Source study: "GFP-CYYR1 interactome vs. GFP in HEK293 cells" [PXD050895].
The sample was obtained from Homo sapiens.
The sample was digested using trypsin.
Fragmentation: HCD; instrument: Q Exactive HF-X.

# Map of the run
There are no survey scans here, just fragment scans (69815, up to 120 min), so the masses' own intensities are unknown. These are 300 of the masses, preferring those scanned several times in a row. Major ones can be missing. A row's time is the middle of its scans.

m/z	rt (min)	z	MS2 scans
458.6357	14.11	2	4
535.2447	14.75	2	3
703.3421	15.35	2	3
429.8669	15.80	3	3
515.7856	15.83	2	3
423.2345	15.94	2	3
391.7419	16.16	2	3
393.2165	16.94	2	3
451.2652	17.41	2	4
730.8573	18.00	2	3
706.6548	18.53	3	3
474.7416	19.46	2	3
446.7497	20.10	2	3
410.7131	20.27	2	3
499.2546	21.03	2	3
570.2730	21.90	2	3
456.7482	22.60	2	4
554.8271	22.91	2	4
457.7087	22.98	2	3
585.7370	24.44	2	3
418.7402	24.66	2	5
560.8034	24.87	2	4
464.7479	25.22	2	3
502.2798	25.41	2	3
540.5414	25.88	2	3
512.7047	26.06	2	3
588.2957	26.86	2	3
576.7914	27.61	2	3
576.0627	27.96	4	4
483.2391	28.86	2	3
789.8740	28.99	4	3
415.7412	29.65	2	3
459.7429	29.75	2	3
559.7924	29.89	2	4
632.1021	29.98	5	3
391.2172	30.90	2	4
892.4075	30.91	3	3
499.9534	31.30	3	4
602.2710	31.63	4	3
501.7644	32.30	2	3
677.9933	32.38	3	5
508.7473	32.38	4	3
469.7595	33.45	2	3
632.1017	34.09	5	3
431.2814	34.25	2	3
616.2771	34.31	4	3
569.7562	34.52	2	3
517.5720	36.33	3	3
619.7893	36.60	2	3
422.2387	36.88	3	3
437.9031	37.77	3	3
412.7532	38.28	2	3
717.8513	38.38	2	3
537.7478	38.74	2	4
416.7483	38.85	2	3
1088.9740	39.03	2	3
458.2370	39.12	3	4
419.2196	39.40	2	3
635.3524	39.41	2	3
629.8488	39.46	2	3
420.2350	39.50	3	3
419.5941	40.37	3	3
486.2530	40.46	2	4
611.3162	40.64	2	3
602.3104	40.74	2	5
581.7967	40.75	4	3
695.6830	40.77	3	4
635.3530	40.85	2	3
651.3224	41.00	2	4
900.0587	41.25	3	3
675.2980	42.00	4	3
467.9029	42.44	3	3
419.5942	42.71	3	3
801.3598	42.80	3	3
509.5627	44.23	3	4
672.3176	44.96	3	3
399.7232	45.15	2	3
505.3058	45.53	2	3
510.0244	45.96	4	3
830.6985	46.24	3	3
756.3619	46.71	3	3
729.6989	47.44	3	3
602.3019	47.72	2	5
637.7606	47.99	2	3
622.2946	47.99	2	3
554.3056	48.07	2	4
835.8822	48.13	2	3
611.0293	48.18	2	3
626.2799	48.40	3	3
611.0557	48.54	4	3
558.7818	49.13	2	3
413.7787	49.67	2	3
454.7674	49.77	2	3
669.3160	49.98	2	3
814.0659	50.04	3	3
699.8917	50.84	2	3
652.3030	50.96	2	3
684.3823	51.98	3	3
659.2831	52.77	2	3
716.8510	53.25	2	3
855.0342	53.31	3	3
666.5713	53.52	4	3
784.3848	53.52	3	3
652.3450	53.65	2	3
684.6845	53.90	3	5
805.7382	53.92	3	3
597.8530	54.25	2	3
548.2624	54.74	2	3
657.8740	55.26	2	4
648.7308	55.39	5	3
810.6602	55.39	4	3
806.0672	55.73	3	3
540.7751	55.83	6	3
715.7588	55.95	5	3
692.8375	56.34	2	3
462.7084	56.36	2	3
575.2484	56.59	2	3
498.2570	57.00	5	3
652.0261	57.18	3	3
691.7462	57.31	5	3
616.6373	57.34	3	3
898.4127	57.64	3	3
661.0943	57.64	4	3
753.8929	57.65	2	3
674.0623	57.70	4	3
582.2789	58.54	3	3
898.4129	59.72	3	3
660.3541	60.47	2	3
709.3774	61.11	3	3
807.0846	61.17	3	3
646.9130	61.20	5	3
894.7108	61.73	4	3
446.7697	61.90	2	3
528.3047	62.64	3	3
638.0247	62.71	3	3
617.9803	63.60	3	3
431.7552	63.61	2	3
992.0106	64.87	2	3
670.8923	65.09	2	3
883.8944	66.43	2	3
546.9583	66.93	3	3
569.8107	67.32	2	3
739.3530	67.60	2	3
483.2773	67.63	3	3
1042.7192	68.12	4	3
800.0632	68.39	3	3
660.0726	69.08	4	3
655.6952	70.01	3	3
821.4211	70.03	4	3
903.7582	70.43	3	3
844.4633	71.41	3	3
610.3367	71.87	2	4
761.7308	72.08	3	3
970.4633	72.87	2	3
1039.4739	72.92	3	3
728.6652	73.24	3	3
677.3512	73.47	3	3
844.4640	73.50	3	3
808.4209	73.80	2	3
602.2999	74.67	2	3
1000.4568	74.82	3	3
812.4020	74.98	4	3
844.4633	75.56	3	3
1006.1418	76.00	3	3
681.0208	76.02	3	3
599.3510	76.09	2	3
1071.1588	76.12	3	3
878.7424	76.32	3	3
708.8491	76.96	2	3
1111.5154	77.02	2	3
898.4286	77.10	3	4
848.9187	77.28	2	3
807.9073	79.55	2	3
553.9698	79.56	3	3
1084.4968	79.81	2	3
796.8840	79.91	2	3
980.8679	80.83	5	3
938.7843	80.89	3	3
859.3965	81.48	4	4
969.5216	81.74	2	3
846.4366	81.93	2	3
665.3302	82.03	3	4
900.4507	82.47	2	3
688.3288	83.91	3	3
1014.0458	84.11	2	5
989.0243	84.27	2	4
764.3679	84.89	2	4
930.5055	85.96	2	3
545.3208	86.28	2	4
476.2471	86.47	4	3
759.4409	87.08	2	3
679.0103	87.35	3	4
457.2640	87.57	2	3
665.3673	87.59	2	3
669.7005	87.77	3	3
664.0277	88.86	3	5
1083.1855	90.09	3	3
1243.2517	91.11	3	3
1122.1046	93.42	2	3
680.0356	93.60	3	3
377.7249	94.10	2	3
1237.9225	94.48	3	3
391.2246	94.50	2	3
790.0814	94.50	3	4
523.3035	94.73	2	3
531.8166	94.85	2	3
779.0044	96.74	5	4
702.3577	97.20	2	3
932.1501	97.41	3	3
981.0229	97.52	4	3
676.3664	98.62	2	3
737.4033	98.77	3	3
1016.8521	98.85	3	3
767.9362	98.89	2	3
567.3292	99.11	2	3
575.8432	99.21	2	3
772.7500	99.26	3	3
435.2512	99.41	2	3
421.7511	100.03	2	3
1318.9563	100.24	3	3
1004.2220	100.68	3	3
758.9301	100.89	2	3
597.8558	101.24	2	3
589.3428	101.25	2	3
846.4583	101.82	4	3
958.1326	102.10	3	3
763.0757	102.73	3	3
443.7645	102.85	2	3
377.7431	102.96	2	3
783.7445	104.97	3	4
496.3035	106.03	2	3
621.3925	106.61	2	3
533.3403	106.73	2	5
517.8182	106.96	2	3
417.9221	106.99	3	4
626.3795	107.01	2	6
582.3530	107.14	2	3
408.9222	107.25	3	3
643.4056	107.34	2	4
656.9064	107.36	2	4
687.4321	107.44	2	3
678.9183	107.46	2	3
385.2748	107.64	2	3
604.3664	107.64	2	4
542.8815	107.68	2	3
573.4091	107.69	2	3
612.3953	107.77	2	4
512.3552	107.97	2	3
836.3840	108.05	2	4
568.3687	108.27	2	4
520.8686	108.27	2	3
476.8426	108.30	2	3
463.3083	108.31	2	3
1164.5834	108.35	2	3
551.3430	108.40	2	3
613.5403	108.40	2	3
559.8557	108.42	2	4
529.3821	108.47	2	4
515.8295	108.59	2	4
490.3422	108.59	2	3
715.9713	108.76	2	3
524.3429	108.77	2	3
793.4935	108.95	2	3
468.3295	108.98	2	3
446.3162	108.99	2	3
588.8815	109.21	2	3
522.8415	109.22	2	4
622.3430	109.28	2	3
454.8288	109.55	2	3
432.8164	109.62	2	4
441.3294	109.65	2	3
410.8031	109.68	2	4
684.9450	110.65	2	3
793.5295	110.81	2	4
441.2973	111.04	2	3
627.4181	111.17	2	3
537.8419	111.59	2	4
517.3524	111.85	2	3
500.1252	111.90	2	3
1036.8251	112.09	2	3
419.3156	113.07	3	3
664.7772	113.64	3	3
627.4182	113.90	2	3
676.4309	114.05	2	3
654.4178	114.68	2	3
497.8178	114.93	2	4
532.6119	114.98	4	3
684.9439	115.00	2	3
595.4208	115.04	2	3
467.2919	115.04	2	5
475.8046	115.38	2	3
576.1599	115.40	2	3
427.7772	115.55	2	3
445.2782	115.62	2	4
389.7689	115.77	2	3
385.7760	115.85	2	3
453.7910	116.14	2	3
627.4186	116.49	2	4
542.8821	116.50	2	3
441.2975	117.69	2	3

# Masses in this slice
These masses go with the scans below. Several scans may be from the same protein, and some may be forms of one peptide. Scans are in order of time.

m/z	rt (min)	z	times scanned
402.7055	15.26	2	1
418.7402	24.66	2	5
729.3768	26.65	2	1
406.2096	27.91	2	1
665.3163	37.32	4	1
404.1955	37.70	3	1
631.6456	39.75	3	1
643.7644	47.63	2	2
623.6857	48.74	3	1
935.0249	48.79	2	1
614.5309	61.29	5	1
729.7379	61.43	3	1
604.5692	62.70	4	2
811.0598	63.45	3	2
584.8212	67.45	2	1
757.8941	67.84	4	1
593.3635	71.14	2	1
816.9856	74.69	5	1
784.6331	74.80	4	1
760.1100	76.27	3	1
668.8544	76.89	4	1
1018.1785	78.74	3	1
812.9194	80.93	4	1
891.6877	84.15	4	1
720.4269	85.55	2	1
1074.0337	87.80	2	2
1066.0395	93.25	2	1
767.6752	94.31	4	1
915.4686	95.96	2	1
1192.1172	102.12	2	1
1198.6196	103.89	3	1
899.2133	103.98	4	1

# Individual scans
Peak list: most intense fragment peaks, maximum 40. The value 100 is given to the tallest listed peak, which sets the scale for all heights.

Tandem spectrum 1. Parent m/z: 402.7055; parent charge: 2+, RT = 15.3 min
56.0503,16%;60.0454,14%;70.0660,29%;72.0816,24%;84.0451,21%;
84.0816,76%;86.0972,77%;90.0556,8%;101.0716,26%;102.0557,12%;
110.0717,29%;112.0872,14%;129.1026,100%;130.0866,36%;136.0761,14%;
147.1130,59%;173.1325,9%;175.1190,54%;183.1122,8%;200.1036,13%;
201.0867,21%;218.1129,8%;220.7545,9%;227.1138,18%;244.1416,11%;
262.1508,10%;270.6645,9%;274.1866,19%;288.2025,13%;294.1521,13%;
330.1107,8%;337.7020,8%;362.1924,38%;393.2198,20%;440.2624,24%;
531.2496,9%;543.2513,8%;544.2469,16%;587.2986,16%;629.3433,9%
Fragment ions: 70.0660 = P immonium; 101.0716 = Q immonium; 72.0816 = V immonium; 440.2624 = b4; 84.0451 = Q-NH3 immonium; 201.0867 = y2-NH3; 227.1138 = b2-NH3; 587.2986 = b5; 544.2469 = y5-NH3; 60.0454 = a1; 112.0872 = R-NH3 immonium; 294.1521 = b5++; 200.1036 = y2-H2O; 244.1416 = b2; 218.1129 = y2; 90.0556 = y1
Proposed sequence: SRPVM[Oxidation]QA (0.95)
From: Nitric oxide synthase-interacting protein (NOSIP, Q9Y314)

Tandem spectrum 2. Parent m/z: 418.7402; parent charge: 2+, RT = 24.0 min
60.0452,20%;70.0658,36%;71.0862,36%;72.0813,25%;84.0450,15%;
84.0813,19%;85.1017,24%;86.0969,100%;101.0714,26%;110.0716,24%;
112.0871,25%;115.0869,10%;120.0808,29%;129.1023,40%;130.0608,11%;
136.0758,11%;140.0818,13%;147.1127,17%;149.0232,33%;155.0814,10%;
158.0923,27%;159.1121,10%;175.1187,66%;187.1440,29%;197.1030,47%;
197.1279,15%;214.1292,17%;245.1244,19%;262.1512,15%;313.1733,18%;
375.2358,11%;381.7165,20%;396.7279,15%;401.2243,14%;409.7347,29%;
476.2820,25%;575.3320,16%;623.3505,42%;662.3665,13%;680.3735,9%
Fragment ions: 86.0969 = L/I immonium; 175.1187 = y1; 197.1030 = b2-NH3; 623.3505 = y5; 409.7347 = parent-H2O++; 120.0808 = F immonium; 158.0923 = y1-NH3; 112.0871 = R-NH3 immonium; 476.2820 = y4; 381.7165 = y6-NH3++; 60.0452 = S immonium; 245.1244 = y2-NH3; 214.1292 = b2; 575.3320 = b5; 262.1512 = y2; 662.3665 = b6; 375.2358 = y3
Proposed sequence: GRFTISR (0.50); or GRFTLSR (0.50)
From: Immunoglobulin heavy variable 3-11 (IGHV3-11, P01762) (or a close relative)

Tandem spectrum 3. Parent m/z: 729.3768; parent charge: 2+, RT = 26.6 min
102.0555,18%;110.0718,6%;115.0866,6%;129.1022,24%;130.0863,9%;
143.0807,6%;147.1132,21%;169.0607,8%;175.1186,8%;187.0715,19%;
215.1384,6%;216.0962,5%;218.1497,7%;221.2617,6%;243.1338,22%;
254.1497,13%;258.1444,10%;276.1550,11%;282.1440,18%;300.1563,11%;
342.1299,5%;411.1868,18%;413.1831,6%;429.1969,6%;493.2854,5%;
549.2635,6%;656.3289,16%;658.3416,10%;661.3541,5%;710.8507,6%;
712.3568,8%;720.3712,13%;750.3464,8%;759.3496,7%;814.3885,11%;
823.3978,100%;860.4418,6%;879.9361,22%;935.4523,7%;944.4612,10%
Fragment ions: 129.1022 = y1-H2O; 147.1132 = y1; 102.0555 = E immonium; 656.3289 = b12++; 720.3712 = parent-H2O++; 276.1550 = y2; 258.1444 = y2-H2O; 658.3416 = y11++; 130.0863 = y1-NH3; 110.0718 = H immonium; 143.0807 = b2; 115.0866 = a2; 493.2854 = y8++
Proposed sequence: AASQDHVRGFLEK (0.90)
From: Nitric oxide synthase-interacting protein (NOSIP, Q9Y314)

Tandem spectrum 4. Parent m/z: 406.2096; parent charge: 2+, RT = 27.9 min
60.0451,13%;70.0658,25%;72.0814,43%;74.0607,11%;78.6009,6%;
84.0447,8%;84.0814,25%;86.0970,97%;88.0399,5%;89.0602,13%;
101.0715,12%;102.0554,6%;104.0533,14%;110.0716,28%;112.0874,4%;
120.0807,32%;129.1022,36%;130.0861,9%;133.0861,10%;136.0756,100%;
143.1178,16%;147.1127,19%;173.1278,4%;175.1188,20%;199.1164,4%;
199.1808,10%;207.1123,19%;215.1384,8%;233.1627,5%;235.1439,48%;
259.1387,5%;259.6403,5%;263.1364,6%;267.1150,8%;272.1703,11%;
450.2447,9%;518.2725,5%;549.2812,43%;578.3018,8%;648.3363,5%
Fragment ions: 136.0756 = Y immonium; 235.1439 = a2; 72.0814 = V immonium; 549.2812 = y5; 175.1188 = y1; 74.0607 = T immonium; 263.1364 = b2; 259.1387 = y2-NH3; 112.0874 = R-NH3 immonium
Proposed sequence: YVCAVTR (0.75)
From: Nitric oxide synthase-interacting protein (NOSIP, Q9Y314), if the peptide is right

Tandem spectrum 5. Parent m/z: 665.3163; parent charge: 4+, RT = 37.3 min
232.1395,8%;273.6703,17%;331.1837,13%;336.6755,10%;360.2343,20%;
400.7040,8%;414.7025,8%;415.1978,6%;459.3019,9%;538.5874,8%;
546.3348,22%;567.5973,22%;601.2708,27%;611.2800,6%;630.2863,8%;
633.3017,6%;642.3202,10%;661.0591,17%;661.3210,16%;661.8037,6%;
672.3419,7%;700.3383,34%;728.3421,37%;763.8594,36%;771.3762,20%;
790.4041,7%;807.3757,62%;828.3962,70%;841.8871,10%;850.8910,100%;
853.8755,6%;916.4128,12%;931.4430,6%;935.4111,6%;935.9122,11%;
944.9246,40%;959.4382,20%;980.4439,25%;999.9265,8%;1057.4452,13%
Fragment ions: 546.3348 = y5; 360.2343 = y3; 273.6703 = y5++; 331.1837 = y6++; 459.3019 = y4; 232.1395 = y2
Proposed sequence: GLEWVSYISSSSSYTN[Deamidated]YADSVKGR at M+1 (0.60); or GLEWVSYISSSSSYTNYADSVKGR at M+2 (0.30)
From: Immunoglobulin heavy variable 3-11 (IGHV3-11, P01762)

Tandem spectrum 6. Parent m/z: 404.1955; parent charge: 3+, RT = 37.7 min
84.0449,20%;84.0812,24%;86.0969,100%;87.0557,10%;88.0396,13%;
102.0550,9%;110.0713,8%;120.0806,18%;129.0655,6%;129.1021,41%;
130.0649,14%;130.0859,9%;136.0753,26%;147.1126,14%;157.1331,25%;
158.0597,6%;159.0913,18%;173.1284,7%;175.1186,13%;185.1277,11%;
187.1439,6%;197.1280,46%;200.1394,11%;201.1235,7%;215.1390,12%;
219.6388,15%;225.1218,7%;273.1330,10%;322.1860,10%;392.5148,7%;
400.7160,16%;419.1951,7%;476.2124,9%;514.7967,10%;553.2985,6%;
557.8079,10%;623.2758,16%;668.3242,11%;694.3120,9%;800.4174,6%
Fragment ions: 86.0969 = L/I immonium; 129.1021 = y1-H2O; 136.0753 = Y immonium; 84.0812 = K-NH3 immonium; 84.0449 = E-H2O immonium; 159.0913 = W immonium; 219.6388 = y3++; 147.1126 = y1; 88.0396 = D immonium; 215.1390 = a2; 668.3242 = y5; 87.0557 = N immonium; 476.2124 = y7-NH3++; 102.0550 = a1; 130.0859 = y1-NH3; 225.1218 = b2-H2O; 419.1951 = y6-NH3++; 553.2985 = y4
Proposed sequence: ELNWDDYKK (0.99)
From: Glycerol-3-phosphate dehydrogenase, mitochondrial (GPD2, P43304)

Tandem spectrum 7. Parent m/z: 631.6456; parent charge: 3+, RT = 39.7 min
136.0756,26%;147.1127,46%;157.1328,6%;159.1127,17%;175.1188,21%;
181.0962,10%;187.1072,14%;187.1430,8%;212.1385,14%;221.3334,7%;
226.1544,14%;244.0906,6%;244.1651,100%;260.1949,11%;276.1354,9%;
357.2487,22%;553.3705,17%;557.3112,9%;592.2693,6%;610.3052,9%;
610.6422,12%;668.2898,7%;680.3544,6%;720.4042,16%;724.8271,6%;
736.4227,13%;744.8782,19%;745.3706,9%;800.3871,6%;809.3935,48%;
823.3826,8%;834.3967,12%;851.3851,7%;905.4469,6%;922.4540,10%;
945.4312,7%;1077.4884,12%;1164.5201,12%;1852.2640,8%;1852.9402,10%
Fragment ions: 809.3935 = y14++; 147.1127 = y1; 744.8782 = y13++; 212.1385 = b2-CH4SO; 260.1949 = y2; 276.1354 = b2; 668.2898 = b11++; 680.3544 = y12++; 800.3871 = y14-H2O++; 724.8271 = b12++
Proposed sequence: M[Oxidation]KEEMDRAQAELNALK (0.90)
From: Tumor susceptibility gene 101 protein (TSG101, Q99816)

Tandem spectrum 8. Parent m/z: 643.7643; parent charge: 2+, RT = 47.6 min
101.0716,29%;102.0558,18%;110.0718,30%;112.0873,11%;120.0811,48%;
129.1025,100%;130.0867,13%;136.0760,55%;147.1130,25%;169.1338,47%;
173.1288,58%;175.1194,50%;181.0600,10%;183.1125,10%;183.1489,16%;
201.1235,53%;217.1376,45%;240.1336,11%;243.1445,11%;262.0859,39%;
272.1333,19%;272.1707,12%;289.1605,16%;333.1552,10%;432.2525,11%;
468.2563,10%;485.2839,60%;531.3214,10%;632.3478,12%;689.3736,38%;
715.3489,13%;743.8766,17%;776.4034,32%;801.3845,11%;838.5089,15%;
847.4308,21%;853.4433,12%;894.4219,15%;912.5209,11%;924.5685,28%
Fragment ions: none
Proposed sequence: not identified

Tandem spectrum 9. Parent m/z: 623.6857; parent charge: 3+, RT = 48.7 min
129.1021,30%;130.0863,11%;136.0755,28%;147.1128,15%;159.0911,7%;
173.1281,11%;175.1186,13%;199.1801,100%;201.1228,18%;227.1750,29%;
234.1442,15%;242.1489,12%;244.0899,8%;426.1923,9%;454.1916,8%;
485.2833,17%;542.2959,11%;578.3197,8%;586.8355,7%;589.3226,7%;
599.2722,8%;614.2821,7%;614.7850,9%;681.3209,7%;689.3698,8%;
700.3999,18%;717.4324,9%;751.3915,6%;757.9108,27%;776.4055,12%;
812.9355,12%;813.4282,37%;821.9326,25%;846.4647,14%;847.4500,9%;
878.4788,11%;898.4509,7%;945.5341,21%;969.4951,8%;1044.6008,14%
Fragment ions: 199.1801 = a2; 813.4282 = y15-NH3++; 129.1021 = y1-H2O; 227.1750 = b2; 757.9108 = y14++; 821.9326 = y15++; 945.5341 = y8; 700.3999 = y13++; 201.1228 = internal LS; 234.1442 = y2; 147.1128 = y1; 846.4647 = y7; 1044.6008 = y9; 812.9355 = y15-H2O++; 242.1489 = internal LQ; 130.0863 = y1-NH3; 878.4788 = y16++; 173.1281 = internal LS-CO; 717.4324 = y6; 244.0899 = internal QD; 578.3197 = y10-NH3++; 586.8355 = y10++; 589.3226 = y5
Proposed sequence: ILQDGGLQVVEKQNLSK (0.99)
From: D-3-phosphoglycerate dehydrogenase (PHGDH, O43175)

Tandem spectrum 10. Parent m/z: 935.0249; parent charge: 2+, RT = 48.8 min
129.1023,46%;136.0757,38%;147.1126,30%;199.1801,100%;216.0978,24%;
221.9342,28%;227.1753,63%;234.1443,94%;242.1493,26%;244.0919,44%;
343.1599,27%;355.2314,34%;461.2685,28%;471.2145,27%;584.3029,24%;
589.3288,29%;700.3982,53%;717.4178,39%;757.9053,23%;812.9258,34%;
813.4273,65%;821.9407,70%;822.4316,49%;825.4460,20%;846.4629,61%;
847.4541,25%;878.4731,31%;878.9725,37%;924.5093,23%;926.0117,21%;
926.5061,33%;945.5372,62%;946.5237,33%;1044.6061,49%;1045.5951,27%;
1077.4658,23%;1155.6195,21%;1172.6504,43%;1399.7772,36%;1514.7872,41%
Same neutral mass as scan 9, at another charge and at about the same time. Recurring here: scan 9's y6, y7, y8, y9, y13++, y14++, y15++ and y16++.
Fragment ions: 199.1801 = a2; 234.1443 = y2; 821.9407 = y15++; 813.4273 = y15-NH3++; 227.1753 = b2; 945.5372 = y8; 846.4629 = y7; 700.3982 = y13++; 1044.6061 = y9; 129.1023 = y1-H2O; 244.0919 = internal QD; 1172.6504 = y10; 1514.7872 = y14; 717.4178 = y6; 878.9725 = y16++ 13C; 1399.7772 = y13; 812.9258 = y15-H2O++; 355.2314 = b3; 926.5061 = parent-NH3++; 878.4731 = y16++; 147.1126 = y1; 589.3288 = y5; 461.2685 = y4; 343.1599 = internal DGGL; 242.1493 = internal LQ; 584.3029 = b6; 216.0978 = internal QD-CO; 924.5093 = b9; 757.9053 = y14++; 1155.6195 = y10-NH3; 926.0117 = parent-H2O++; 825.4460 = b8
Proposed sequence: ILQDGGLQVVEKQNLSK (0.99)
From: D-3-phosphoglycerate dehydrogenase (PHGDH, O43175)

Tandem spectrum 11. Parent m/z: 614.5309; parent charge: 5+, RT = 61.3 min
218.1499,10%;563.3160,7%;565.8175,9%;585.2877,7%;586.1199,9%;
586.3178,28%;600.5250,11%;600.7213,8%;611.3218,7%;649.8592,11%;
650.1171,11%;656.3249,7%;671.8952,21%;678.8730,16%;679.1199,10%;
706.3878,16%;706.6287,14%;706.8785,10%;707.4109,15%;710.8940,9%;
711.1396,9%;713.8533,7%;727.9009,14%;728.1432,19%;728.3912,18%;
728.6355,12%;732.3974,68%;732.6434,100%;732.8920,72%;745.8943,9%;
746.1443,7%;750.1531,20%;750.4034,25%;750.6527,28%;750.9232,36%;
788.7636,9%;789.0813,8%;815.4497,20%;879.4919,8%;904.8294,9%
Fragment ions: 750.9232 = y14++; 671.8952 = y12++; 815.4497 = y15++; 707.4109 = y13++; 218.1499 = y2; 565.8175 = y10++; 879.4919 = y16++; 656.3249 = b12++; 563.3160 = y5
Proposed sequence: AASQDHVRGFLEKESAIVSRPLNPFTAK (0.90)
From: Nitric oxide synthase-interacting protein (NOSIP, Q9Y314)

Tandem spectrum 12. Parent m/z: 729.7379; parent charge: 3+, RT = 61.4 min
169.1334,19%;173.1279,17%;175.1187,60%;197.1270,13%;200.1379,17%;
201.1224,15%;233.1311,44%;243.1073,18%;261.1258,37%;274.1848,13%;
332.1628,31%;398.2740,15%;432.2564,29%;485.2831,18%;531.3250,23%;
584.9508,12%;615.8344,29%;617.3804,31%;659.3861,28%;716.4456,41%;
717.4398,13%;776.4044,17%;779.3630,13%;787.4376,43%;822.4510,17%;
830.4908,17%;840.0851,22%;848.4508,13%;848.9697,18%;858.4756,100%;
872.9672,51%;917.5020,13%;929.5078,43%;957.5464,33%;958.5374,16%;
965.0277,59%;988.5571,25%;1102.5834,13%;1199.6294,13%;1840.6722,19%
Fragment ions: 858.4756 = y8; 175.1187 = y1; 787.4376 = y7; 716.4456 = b6; 957.5464 = y9; 617.3804 = b5; 432.2564 = y4; 615.8344 = b11++; 659.3861 = y6; 988.5571 = b9; 531.3250 = y5; 243.1073 = internal NQ; 830.4908 = b7; 173.1279 = internal TV-CO; 201.1224 = internal TV; 1102.5834 = b10; 274.1848 = y2; 1199.6294 = y11
Proposed sequence: RTVFLVNSANQVAQQVSAVR (0.99)
From: Endoribonuclease Dicer (DICER1, Q9UPY3)

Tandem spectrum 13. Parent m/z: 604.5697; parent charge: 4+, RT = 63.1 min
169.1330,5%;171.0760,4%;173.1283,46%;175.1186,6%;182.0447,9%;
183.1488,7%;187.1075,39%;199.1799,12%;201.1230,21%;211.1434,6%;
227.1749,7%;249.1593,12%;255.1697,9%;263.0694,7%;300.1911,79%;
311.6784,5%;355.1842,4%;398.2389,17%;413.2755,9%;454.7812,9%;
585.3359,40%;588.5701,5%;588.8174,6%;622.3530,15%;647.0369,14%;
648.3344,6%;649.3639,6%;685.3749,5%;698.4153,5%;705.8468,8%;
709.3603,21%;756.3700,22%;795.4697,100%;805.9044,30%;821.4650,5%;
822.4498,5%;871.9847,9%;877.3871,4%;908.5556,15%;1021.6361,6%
Fragment ions: 647.0369 = y17+++; 871.9847 = y15++; 263.0694 = b2; 175.1186 = y1; 588.8174 = parent-CH4SO++++ 13C; 821.4650 = y14++; 685.3749 = y18+++; 588.5701 = parent-CH4SO++++
Proposed sequence: DM[Oxidation]VDPVTGDKLTDRDIIVLQR (0.90)
From: Nitric oxide synthase-interacting protein (NOSIP, Q9Y314)
Apparently also in the isolation window: SVILPLPQNVK (2+), giving 187.1075 = b2; 300.1911 = b3; 413.2755 = b4; 585.3359 = y5; 698.4153 = y6; 795.4697 = y7; 908.5556 = y8; 1021.6361 = y9

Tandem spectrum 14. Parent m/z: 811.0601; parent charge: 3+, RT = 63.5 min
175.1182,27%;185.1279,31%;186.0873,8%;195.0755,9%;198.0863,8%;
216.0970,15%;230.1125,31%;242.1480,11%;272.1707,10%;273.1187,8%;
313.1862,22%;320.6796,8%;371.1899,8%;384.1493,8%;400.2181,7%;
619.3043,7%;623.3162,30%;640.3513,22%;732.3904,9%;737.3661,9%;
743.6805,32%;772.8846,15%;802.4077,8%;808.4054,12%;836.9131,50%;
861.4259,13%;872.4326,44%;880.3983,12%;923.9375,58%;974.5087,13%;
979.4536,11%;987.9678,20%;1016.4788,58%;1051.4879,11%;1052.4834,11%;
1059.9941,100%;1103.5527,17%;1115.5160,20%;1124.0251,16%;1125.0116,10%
Fragment ions: 1059.9941 = y20++; 923.9375 = y17++; 1016.4788 = y19++; 836.9131 = y15++; 872.4326 = y16++; 185.1279 = b2; 623.3162 = y10++; 175.1182 = y1; 640.3513 = y5; 313.1862 = b3; 1115.5160 = y21-NH3++; 987.9678 = y18++; 1124.0251 = y21++; 772.8846 = y13++; 216.0970 = internal QS; 808.4054 = y14++; 242.1480 = internal LQ; 979.4536 = y18-NH3++; 1051.4879 = y20-NH3++; 737.3661 = y12++; 273.1187 = y2-NH3; 371.1899 = internal AALD; 198.0863 = internal QS-H2O; 186.0873 = internal GQ; 320.6796 = y5++; 400.2181 = b4
Proposed sequence: ALQSGQCAGAALDVFTEEPPRDR (0.99)
From: D-3-phosphoglycerate dehydrogenase (PHGDH, O43175)
Apparently also in the isolation window: MSGGWELELNGTEAK (2+), giving 619.3043 = y6; 732.3904 = y7; 861.4259 = y8; 974.5087 = y9; 1103.5527 = y10

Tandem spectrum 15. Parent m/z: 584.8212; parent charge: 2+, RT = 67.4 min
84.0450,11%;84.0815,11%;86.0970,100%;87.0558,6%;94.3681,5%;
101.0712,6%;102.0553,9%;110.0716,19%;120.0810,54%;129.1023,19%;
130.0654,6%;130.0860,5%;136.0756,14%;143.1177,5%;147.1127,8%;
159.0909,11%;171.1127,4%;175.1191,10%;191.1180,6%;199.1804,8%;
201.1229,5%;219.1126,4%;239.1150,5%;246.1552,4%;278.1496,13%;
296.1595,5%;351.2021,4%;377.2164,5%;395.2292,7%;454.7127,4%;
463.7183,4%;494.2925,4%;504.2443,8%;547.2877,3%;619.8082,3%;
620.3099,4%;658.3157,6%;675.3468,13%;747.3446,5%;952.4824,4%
Fragment ions: 86.0970 = L/I immonium; 129.1023 = y1-H2O; 675.3468 = y5; 84.0815 = K-NH3 immonium; 159.0909 = W immonium; 147.1127 = y1; 395.2292 = b4; 658.3157 = y5-NH3; 87.0558 = N immonium; 130.0860 = y1-NH3; 377.2164 = b4-H2O; 201.1229 = b2; 494.2925 = b5
Proposed sequence: TVPPVLNDWK (0.55)
From: DmX-like protein 2 (DMXL2, Q8TDJ6), if the peptide is right

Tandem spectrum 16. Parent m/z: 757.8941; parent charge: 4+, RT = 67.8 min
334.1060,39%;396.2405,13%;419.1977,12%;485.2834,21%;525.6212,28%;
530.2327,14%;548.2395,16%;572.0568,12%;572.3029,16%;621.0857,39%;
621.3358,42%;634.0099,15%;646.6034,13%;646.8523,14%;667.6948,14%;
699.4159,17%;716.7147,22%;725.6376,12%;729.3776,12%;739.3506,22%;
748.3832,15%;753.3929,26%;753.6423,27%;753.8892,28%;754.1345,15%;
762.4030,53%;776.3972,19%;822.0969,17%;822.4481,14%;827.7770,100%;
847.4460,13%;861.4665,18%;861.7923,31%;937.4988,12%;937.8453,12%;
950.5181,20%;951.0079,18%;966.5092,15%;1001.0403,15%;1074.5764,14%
Fragment ions: 827.7770 = y22+++; 762.4030 = y20+++; 334.1060 = b3; 753.8892 = parent-NH3++++ 13C; 525.6212 = y14+++; 753.6423 = parent-NH3++++; 753.3929 = parent-H2O++++; 716.7147 = y19+++; 950.5181 = y17++; 861.4665 = y23+++; 548.2395 = b5; 966.5092 = y26+++; 634.0099 = y17+++; 754.1345 = parent-NH3++++ 13C2; 1001.0403 = y18++; 667.6948 = y18+++; 1074.5764 = y19++; 530.2327 = b5-H2O; 396.2405 = y10+++; 937.4988 = y25+++
Proposed sequence: MSDLTPVHFTPLDSSVDRVGLITRSER (0.90)
From: Nitric oxide synthase-interacting protein (NOSIP, Q9Y314)

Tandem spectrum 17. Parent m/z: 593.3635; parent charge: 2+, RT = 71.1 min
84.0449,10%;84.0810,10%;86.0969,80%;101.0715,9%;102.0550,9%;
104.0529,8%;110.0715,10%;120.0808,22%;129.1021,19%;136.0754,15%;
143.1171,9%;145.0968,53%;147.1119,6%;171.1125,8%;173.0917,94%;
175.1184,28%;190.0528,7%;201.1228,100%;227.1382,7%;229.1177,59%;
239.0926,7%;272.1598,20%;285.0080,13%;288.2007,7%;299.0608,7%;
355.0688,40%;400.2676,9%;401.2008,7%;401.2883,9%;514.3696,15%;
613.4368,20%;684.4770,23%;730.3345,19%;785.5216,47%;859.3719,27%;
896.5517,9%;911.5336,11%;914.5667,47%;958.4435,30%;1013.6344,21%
Fragment ions: 201.1228 = internal VE-CO; 173.0917 = b2; 86.0969 = L/I immonium; 229.1177 = internal VE; 145.0968 = a2; 914.5667 = y8; 785.5216 = y7; 175.1184 = y1; 684.4770 = y6; 1013.6344 = y9; 272.1598 = b3; 613.4368 = y5; 514.3696 = y4; 84.0449 = E-H2O immonium; 896.5517 = y8-H2O; 401.2883 = y3; 102.0550 = E immonium; 143.1171 = internal AV-CO; 171.1125 = internal AV; 401.2008 = b4; 288.2007 = y2
Proposed sequence: TAVETAVLLLR (0.99)
From: T-complex protein 1 subunit gamma (CCT3, P49368)

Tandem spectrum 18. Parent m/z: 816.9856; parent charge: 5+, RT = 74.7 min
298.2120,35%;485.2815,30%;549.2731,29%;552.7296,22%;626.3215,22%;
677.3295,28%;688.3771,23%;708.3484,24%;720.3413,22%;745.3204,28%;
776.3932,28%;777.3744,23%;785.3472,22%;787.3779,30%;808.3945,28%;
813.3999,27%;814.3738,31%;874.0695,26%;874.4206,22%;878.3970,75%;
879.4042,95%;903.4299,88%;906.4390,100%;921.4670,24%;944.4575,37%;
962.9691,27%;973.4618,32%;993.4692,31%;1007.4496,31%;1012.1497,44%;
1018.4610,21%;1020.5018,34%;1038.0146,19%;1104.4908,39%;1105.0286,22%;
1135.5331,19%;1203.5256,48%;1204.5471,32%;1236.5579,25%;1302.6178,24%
Fragment ions: 906.4390 = y23+++; 903.4299 = y7; 1203.5256 = y10; 1012.1497 = y26+++; 549.2731 = y4; 745.3204 = b6; 677.3295 = y5; 813.3999 = parent-H2O^5; 874.0695 = y22+++; 1302.6178 = y11; 777.3744 = b20+++; 720.3413 = y12++; 552.7296 = b10++; 1018.4610 = y8; 1135.5331 = b30+++
Proposed sequence: [Acetyl]-MQEKDASSQGFLPHFQHFATQAIHVGQDPEQWTSR (0.90)
From: Cystathionine gamma-lyase (CTH, P32929)

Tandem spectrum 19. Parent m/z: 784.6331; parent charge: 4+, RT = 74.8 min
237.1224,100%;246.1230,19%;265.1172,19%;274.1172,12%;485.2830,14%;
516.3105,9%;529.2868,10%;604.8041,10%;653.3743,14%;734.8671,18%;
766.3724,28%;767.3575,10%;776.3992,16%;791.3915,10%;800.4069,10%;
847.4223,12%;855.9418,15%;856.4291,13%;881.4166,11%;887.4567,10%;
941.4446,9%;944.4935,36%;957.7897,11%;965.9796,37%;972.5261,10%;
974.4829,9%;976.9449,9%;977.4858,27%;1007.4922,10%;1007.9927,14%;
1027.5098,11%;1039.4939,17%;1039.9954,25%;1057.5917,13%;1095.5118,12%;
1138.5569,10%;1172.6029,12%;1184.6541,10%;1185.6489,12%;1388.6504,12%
Fragment ions: 237.1224 = a2; 944.4935 = y8; 1039.9954 = b17++; 265.1172 = b2; 776.3992 = y19+++; 653.3743 = y5; 1057.5917 = y9; 1172.6029 = y10; 847.4223 = y21+++; 957.7897 = y24+++; 887.4567 = y7; 529.2868 = y9++; 516.3105 = y4
Proposed sequence: TYTETVNHHYLLFQDTDLGSFHDLLR (0.90)
From: General transcription factor 3C polypeptide 2 (GTF3C2, Q8WUA4)

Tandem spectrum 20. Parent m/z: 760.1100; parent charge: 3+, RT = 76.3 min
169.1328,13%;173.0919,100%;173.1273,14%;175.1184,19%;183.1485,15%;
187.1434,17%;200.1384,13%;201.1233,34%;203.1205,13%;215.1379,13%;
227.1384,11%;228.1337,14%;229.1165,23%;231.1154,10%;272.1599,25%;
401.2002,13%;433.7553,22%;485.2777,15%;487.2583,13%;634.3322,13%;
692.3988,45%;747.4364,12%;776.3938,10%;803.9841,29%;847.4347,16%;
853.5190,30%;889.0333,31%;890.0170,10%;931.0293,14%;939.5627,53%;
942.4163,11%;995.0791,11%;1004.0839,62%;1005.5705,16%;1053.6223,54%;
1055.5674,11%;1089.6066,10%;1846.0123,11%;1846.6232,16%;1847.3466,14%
Compared with scan 17, the neutral mass is about 1092.60 Da heavier. The peaks in common include scan 17's b2, b3 and b4.
Fragment ions: 173.0919 = b2; 1004.0839 = y18++; 1053.6223 = y19++; 939.5627 = y17++; 201.1233 = internal VE-CO; 889.0333 = y16++; 853.5190 = y15++; 803.9841 = y14++; 272.1599 = b3; 229.1165 = internal VE; 401.2002 = b4; 747.4364 = y13++; 995.0791 = y18-H2O++
Proposed sequence: TAVETAVLLLRIDDIVSGHKK (0.90)
From: T-complex protein 1 subunit gamma (CCT3, P49368)

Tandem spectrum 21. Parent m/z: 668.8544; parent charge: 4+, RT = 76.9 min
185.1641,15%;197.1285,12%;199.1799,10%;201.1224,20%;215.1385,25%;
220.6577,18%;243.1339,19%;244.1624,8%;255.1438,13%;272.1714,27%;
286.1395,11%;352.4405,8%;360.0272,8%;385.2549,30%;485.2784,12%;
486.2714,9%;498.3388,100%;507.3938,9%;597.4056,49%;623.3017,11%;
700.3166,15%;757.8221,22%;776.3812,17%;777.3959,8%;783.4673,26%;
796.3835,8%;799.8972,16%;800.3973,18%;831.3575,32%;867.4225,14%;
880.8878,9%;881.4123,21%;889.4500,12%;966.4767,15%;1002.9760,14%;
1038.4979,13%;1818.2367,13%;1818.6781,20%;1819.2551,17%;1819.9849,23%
Fragment ions: 498.3388 = y4; 597.4056 = y5; 385.2549 = y3; 272.1714 = y2; 783.4673 = y7; 215.1385 = internal LE-CO; 243.1339 = internal LE; 800.3973 = b13++ 13C; 799.8972 = b13++; 867.4225 = b7; 1002.9760 = b16++; 1038.4979 = b17++; 255.1438 = y2-NH3; 623.3017 = b5; 286.1395 = internal DAV
Proposed sequence: YTKETPFVFKLEDYQDAVIIPR (0.90)
From: Endoribonuclease Dicer (DICER1, Q9UPY3)

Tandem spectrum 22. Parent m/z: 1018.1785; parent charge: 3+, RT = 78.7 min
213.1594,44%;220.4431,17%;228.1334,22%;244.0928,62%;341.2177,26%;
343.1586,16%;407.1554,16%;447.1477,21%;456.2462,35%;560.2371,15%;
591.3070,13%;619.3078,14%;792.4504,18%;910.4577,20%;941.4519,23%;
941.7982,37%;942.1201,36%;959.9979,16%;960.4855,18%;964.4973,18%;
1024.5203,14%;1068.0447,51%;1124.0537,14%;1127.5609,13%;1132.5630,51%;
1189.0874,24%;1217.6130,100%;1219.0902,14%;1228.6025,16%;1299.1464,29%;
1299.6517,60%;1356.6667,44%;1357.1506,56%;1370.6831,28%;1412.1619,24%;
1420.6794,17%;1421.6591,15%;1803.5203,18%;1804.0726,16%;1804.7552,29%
Fragment ions: 1217.6130 = y23++; 244.0928 = internal QD; 1299.6517 = y12; 1132.5630 = y21++; 1068.0447 = y20++; 213.1594 = b2; 1356.6667 = y25++; 456.2462 = b4; 1299.1464 = y24++; 1370.6831 = y13; 341.2177 = b3; 1412.1619 = y26-NH3++; 1189.0874 = y22++; 228.1334 = internal VQ; 910.4577 = y17++; 964.4973 = y9; 792.4504 = y7; 1420.6794 = y26++; 343.1586 = internal VQD; 959.9979 = y18++; 1228.6025 = y11; 407.1554 = internal QDY; 1024.5203 = y19++; 1124.0537 = y21-NH3++; 619.3078 = b5; 591.3070 = a5; 1127.5609 = y10
Proposed sequence: LVQDYGLESEVAQHLAATYGDKAFEVAK (0.99)
From: Glycerol-3-phosphate dehydrogenase, mitochondrial (GPD2, P43304)

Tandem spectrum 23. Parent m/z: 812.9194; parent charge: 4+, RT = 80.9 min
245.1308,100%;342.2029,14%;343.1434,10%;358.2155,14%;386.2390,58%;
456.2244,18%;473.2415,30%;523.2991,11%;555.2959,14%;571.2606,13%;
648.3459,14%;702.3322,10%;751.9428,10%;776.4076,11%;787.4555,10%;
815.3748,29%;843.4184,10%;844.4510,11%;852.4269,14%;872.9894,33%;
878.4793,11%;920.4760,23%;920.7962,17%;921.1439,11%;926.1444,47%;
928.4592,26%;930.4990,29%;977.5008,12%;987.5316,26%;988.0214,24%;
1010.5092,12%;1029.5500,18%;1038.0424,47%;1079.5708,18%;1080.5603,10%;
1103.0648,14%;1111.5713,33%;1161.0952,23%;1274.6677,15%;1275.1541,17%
Fragment ions: 245.1308 = b2; 386.2390 = y4; 1038.0424 = y19++; 926.1444 = y26+++; 872.9894 = y16++; 1111.5713 = y20++; 473.2415 = b4; 930.4990 = y17++; 815.3748 = b8; 928.4592 = b9; 987.5316 = y18++; 1161.0952 = y21++; 1079.5708 = y20-CH4SO++; 456.2244 = internal PMGGI; 1029.5500 = y19-NH3++; 1274.6677 = y24++; 342.2029 = internal LLD; 1103.0648 = y20-NH3++; 358.2155 = b3; 555.2959 = internal PMGGIV; 523.2991 = y5; 878.4793 = y8; 751.9428 = y13++; 787.4555 = y14++; 343.1434 = internal PMGG
Proposed sequence: MLLDPMGGIVM[Oxidation]TNDGNAILREIQVQHPAAK (0.99)
From: T-complex protein 1 subunit gamma (CCT3, P49368)

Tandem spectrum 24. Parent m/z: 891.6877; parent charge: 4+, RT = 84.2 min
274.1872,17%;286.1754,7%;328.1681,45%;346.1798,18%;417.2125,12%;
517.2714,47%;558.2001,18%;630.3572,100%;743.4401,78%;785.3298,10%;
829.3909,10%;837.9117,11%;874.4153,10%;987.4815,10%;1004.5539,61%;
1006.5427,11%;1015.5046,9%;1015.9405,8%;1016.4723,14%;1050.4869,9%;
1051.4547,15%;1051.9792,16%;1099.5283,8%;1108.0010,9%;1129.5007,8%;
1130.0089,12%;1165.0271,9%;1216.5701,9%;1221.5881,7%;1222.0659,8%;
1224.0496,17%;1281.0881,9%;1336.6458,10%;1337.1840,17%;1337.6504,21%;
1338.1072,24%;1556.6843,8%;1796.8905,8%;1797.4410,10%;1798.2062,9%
Fragment ions: 630.3572 = y5; 743.4401 = y6; 1004.5539 = y8; 517.2714 = y4; 328.1681 = b3-H2O; 558.2001 = internal PSEED; 346.1798 = b3; 274.1872 = y2; 1224.0496 = b23++; 417.2125 = b4; 837.9117 = y14++; 829.3909 = y14-NH3++; 1336.6458 = y23++; 286.1754 = internal TIA
Proposed sequence: MTIAGTTDTPTDVTHHPIPSEEDINFILNEVR (0.90)
From: Glycerol-3-phosphate dehydrogenase, mitochondrial (GPD2, P43304)

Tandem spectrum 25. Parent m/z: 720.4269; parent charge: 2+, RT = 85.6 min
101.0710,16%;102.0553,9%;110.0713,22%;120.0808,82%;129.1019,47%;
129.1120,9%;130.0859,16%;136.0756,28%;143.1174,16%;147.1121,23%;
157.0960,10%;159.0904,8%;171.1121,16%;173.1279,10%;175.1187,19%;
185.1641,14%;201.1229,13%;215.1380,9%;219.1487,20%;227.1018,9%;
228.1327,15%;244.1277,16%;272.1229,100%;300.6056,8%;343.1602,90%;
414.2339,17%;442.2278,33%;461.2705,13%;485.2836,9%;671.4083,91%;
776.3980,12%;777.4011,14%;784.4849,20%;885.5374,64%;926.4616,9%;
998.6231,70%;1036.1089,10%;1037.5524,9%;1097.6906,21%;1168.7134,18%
Fragment ions: 272.1229 = b3; 671.4083 = y7; 343.1602 = b4; 998.6231 = y10; 885.5374 = y9; 129.1019 = y1-H2O; 442.2278 = b5; 147.1121 = y1; 1097.6906 = y11; 784.4849 = y8; 414.2339 = a5; 244.1277 = a3; 130.0859 = y1-NH3; 171.1121 = internal VA; 143.1174 = internal VA-CO; 228.1327 = internal GVA; 461.2705 = y5; 201.1229 = internal SI; 173.1279 = internal SI-CO; 157.0960 = internal GV; 215.1380 = internal IT
Proposed sequence: DGVAVITLPLGGSIK (0.99)
From: DmX-like protein 2 (DMXL2, Q8TDJ6)

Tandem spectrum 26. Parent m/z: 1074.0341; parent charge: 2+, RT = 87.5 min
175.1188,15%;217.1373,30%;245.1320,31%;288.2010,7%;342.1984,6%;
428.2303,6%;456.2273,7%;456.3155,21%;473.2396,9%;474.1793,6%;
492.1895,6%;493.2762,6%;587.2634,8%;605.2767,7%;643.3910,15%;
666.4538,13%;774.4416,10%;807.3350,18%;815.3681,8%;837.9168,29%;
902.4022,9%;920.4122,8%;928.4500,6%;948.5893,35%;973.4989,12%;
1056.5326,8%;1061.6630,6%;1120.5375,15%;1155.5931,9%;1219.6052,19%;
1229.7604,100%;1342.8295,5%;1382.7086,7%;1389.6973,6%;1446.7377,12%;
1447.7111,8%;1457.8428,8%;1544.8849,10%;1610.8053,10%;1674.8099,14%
Against scan 23, the neutral mass is about 1101.59 Da lighter. Shared peaks include that scan's b2, b4, b8 and b9.
Fragment ions: 245.1320 = b2; 217.1373 = a2; 837.9168 = y16++; 1219.6052 = y11; 175.1188 = y1; 1120.5375 = y10; 643.3910 = y6; 1674.8099 = y16; 1446.7377 = y14; 973.4989 = y9; 473.2396 = b4; 815.3681 = b8; 1056.5326 = y10-CH4SO; 456.2273 = internal PMGGI; 288.2010 = y2; 1389.6973 = y13; 928.4500 = b9; 342.1984 = internal LLD
Proposed sequence: MLLDPMGGIVM[Oxidation]TNDGNAILR (0.99)
From: T-complex protein 1 subunit gamma (CCT3, P49368)

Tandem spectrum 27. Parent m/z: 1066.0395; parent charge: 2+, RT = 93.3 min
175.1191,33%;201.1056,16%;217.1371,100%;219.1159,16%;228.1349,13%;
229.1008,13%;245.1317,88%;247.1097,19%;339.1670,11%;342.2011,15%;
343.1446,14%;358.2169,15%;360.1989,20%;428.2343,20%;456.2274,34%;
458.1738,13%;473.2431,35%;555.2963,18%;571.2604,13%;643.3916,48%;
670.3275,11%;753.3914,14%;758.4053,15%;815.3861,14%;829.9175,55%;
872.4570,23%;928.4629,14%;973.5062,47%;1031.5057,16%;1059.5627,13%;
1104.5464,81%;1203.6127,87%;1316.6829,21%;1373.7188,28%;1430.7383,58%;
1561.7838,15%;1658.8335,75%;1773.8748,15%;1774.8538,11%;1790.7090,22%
Relative to scan 26, this peptide measures about 15.99 Da lighter. Shared peaks include that scan's b2, b4, b8, b9, y1, y6 and y9. Moved by the same mass: that scan's y10 to 1104.5464, y11 to 1203.6127, y13 to 1373.7188, y14 to 1430.7383, y16 to 1658.8335.
Fragment ions: 217.1371 = a2; 245.1317 = b2; 1203.6127 = y11; 1104.5464 = y10; 1658.8335 = y16; 1430.7383 = y14; 829.9175 = y16++; 643.3916 = y6; 973.5062 = y9; 473.2431 = b4; 456.2274 = internal PMGGI; 175.1191 = y1; 1373.7188 = y13; 872.4570 = y8; 555.2963 = internal PMGGIV; 201.1056 = internal PM-CO; 1561.7838 = y15; 358.2169 = b3; 342.2011 = internal LLD; 1773.8748 = y17; 343.1446 = internal PMGG; 928.4629 = b9; 815.3861 = b8; 229.1008 = internal PM; 228.1349 = internal GGI
Proposed sequence: MLLDPMGGIVMTNDGNAILR (0.99)
From: T-complex protein 1 subunit gamma (CCT3, P49368)

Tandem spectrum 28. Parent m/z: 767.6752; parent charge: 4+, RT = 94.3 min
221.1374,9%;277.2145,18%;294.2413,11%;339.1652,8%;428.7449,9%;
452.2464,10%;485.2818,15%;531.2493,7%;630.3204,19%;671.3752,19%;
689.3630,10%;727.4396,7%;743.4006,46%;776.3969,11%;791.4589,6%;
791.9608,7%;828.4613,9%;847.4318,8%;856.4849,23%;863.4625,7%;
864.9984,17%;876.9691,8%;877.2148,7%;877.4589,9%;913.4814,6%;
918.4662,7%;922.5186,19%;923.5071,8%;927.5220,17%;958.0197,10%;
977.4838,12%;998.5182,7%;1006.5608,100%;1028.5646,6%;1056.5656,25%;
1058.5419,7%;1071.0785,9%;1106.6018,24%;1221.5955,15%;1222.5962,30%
Fragment ions: 1006.5608 = y18++; 743.4006 = b7; 1056.5656 = b10; 1106.6018 = y20++; 856.4849 = b8; 671.3752 = y18+++; 922.5186 = y16++; 630.3204 = b6; 864.9984 = y15++; 927.5220 = b9; 958.0197 = y17++; 428.7449 = b8++; 1071.0785 = y19++; 531.2493 = b5; 791.9608 = y14++ 13C; 1028.5646 = a10; 791.4589 = y14++
Proposed sequence: TRTGDVLLAEPADFESLLLSRPVLEGLR (0.90)
From: Probable ATP-dependent RNA helicase DDX20 (DDX20, Q9UHI6)

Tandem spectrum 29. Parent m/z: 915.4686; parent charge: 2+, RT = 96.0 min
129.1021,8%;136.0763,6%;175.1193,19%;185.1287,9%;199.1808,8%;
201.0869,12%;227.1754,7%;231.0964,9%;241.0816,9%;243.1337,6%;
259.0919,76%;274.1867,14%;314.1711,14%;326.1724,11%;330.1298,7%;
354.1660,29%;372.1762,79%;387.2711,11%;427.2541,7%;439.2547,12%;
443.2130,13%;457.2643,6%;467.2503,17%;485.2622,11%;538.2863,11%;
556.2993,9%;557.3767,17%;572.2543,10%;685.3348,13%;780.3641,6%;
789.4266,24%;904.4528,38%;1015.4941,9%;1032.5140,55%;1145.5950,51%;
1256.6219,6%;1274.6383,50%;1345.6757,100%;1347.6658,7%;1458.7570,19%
Fragment ions: 1345.6757 = y12; 372.1762 = b3; 259.0919 = b2; 1032.5140 = y9; 1145.5950 = y10; 1274.6383 = y11; 904.4528 = y8; 354.1660 = b3-H2O; 789.4266 = y7; 175.1193 = y1; 1458.7570 = y13; 467.2503 = b4-H2O; 557.3767 = y5; 274.1867 = y2; 314.1711 = internal IAE; 685.3348 = b6; 201.0869 = internal AE; 538.2863 = b5-H2O; 485.2622 = b4; 387.2711 = y3; 241.0816 = b2-H2O; 185.1287 = internal IA; 1015.4941 = y9-NH3; 231.0964 = a2; 556.2993 = b5; 199.1808 = internal LI-CO; 427.2541 = internal ELIA; 227.1754 = internal LI; 243.1337 = internal EL; 1256.6219 = y11-H2O; 457.2643 = a4
Proposed sequence: EELIAELQDCEGLIVR (0.99)
From: D-3-phosphoglycerate dehydrogenase (PHGDH, O43175)

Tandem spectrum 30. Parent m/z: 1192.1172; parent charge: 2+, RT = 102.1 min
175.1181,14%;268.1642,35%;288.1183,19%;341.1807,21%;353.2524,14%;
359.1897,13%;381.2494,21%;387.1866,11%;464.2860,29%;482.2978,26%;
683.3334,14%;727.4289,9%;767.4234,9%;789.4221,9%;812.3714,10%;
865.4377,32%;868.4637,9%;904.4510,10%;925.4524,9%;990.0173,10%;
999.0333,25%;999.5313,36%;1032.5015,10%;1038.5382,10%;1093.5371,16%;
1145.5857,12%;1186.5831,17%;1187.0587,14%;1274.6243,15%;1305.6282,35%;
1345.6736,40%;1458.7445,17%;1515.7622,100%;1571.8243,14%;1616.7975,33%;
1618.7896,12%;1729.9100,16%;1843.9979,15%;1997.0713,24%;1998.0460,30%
Compared with scan 29, this peptide measures about 553.30 Da heavier. The peaks in common include that scan's y1, y7, y8, y9, y10, y11, y12 and y13. Moved by the same mass: scan 29's b2 to 812.3714 (b7 here), b3 to 925.4524 (b8 here), b4 to 1038.5382 (b9 here).
Fragment ions: 1345.6736 = y12; 1458.7445 = y13; 1274.6243 = y11; 1571.8243 = y14; 175.1181 = y1; 683.3334 = b6; 1145.5857 = y10; 387.1866 = internal KEE; 904.4510 = y8; 1038.5382 = b9; 812.3714 = b7; 1032.5015 = y9; 925.4524 = b8; 789.4221 = y7
Proposed sequence: [Gln->pyro-Glu]-QNLSKEELIAELQDCEGLIVR (0.99)
From: D-3-phosphoglycerate dehydrogenase (PHGDH, O43175)

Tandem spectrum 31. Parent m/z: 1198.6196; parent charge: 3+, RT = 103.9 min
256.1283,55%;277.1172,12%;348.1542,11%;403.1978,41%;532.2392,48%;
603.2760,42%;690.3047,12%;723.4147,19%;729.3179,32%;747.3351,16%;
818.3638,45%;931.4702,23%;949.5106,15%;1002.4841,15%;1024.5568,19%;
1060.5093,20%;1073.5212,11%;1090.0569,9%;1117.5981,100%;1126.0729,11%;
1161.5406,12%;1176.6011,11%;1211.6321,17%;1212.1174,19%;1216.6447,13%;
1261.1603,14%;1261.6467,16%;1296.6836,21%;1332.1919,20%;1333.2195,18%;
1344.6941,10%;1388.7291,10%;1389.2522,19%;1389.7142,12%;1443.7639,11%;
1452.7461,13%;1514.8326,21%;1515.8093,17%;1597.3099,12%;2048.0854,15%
Fragment ions: 1117.5981 = y11; 256.1283 = b3; 532.2392 = b5; 818.3638 = b9; 603.2760 = b6; 403.1978 = b4; 729.3179 = b8-H2O; 1296.6836 = y26++; 1514.8326 = y15; 1332.1919 = y27++; 1024.5568 = y20++; 723.4147 = y7; 1211.6321 = y24++; 747.3351 = b8; 2048.0854 = y20; 949.5106 = y9; 1002.4841 = b11; 1261.1603 = y25++; 1216.6447 = y12; 1452.7461 = y30++; 690.3047 = b7; 277.1172 = internal FE; 1443.7639 = y30-H2O++; 1073.5212 = b12; 348.1542 = internal AFE; 1344.6941 = b15; 1388.7291 = y28++; 1090.0569 = y21++
Proposed sequence: [Acetyl]-AAAFEASGALAAVATAMPAEHVAVQVPAPEPTPGPVR (0.99)
From: Probable ATP-dependent RNA helicase DDX20 (DDX20, Q9UHI6)

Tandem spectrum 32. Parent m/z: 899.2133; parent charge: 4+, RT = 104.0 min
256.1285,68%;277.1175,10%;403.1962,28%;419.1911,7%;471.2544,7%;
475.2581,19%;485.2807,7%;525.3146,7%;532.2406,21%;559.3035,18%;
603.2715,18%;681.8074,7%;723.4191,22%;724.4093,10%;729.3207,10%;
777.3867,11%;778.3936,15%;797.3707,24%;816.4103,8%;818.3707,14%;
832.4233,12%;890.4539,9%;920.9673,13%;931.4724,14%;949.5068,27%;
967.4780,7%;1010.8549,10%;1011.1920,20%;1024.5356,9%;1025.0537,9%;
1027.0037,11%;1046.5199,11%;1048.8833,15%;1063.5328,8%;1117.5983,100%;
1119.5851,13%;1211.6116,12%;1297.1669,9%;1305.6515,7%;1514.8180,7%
The same neutral mass as scan 31, in a different charge state and at about the same time. The peaks in common include that scan's b6, b9, y7, y9, y11, y15, y20++ and y24++.
Fragment ions: 1117.5983 = y11; 256.1285 = b3; 403.1962 = b4; 949.5068 = y9; 723.4191 = y7; 532.2406 = b5; 475.2581 = y9++; 603.2715 = b6; 559.3035 = y11++; 818.3707 = b9; 1211.6116 = y24++; 729.3207 = b8-H2O; 277.1175 = internal FE; 1024.5356 = y20++; 419.1911 = internal AAFE; 525.3146 = y5; 1514.8180 = y15
Proposed sequence: [Acetyl]-AAAFEASGALAAVATAMPAEHVAVQVPAPEPTPGPVR (0.90)
From: Probable ATP-dependent RNA helicase DDX20 (DDX20, Q9UHI6)

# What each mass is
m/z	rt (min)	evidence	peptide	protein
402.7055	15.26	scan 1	SRPVM[Oxidation]QA	NOSIP
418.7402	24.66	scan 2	GRFTISR (I or L uncertain)	IGHV3-11 (or a close relative)
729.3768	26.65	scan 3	AASQDHVRGFLEK	NOSIP
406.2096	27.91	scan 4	YVCAVTR (uncertain)	NOSIP, if the peptide is right
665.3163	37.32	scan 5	GLEWVSYISSSSSYTN[Deamidated]YADSVKGR at M+1 (uncertain)	IGHV3-11
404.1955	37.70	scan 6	ELNWDDYKK	GPD2
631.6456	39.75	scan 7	M[Oxidation]KEEMDRAQAELNALK	TSG101
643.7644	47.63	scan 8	not assigned	-
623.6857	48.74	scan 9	ILQDGGLQVVEKQNLSK	PHGDH
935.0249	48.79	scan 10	ILQDGGLQVVEKQNLSK	PHGDH
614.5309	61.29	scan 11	AASQDHVRGFLEKESAIVSRPLNPFTAK	NOSIP
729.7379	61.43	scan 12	RTVFLVNSANQVAQQVSAVR	DICER1
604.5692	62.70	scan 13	DM[Oxidation]VDPVTGDKLTDRDIIVLQR	NOSIP
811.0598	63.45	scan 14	ALQSGQCAGAALDVFTEEPPRDR	PHGDH
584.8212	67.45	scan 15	TVPPVLNDWK (uncertain)	DMXL2, if the peptide is right
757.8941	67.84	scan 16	MSDLTPVHFTPLDSSVDRVGLITRSER	NOSIP
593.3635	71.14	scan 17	TAVETAVLLLR	CCT3
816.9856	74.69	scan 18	[Acetyl]-MQEKDASSQGFLPHFQHFATQAIHVGQDPEQWTSR	CTH
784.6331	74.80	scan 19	TYTETVNHHYLLFQDTDLGSFHDLLR	GTF3C2
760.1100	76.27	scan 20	TAVETAVLLLRIDDIVSGHKK	CCT3
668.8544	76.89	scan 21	YTKETPFVFKLEDYQDAVIIPR	DICER1
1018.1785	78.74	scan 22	LVQDYGLESEVAQHLAATYGDKAFEVAK	GPD2
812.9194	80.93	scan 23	MLLDPMGGIVM[Oxidation]TNDGNAILREIQVQHPAAK	CCT3
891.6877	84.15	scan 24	MTIAGTTDTPTDVTHHPIPSEEDINFILNEVR	GPD2
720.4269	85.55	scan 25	DGVAVITLPLGGSIK	DMXL2
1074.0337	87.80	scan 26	MLLDPMGGIVM[Oxidation]TNDGNAILR	CCT3
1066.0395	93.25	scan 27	MLLDPMGGIVMTNDGNAILR	CCT3
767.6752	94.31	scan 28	TRTGDVLLAEPADFESLLLSRPVLEGLR	DDX20
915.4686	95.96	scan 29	EELIAELQDCEGLIVR	PHGDH
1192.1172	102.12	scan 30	[Gln->pyro-Glu]-QNLSKEELIAELQDCEGLIVR	PHGDH
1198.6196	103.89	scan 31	[Acetyl]-AAAFEASGALAAVATAMPAEHVAVQVPAPEPTPGPVR	DDX20
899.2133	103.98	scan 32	[Acetyl]-AAAFEASGALAAVATAMPAEHVAVQVPAPEPTPGPVR	DDX20

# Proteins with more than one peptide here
- Scans 1, 3, 11, 13 and 16: 5 peptides of Nitric oxide synthase-interacting protein (NOSIP, Q9Y314). These scans cover residues 105-132, 194-220, 258-278 and 295-301 of its 301 residues. Scan 4 may belong here too.
- Scans 2 and 5: 2 peptides of Immunoglobulin heavy variable 3-11 (IGHV3-11, P01762). These scans cover residues 63-91 of its 117 residues. 1 of the peptides could also come from a close relative.
- Scans 6, 22 and 24: 3 peptides of Glycerol-3-phosphate dehydrogenase, mitochondrial (GPD2, P43304). These scans cover residues 349-380, 483-510 and 580-588 of its 727 residues.
- Scans 9, 10, 14, 29 and 30: 4 peptides of D-3-phosphoglycerate dehydrogenase (PHGDH, O43175). These scans cover residues 22-54 and 248-270 of its 533 residues.
- Scans 12 and 21: 2 peptides of Endoribonuclease Dicer (DICER1, Q9UPY3). These scans cover residues 95-114 and 914-935 of its 1922 residues.
- Scans 17, 20, 23, 26 and 27: 4 peptides of T-complex protein 1 subunit gamma (CCT3, P49368). These scans cover residues 49-78 and 508-528 of its 545 residues.
- Scans 28, 31 and 32: 2 peptides of Probable ATP-dependent RNA helicase DDX20 (DDX20, Q9UHI6). These scans cover residues 2-38 and 51-78 of its 824 residues.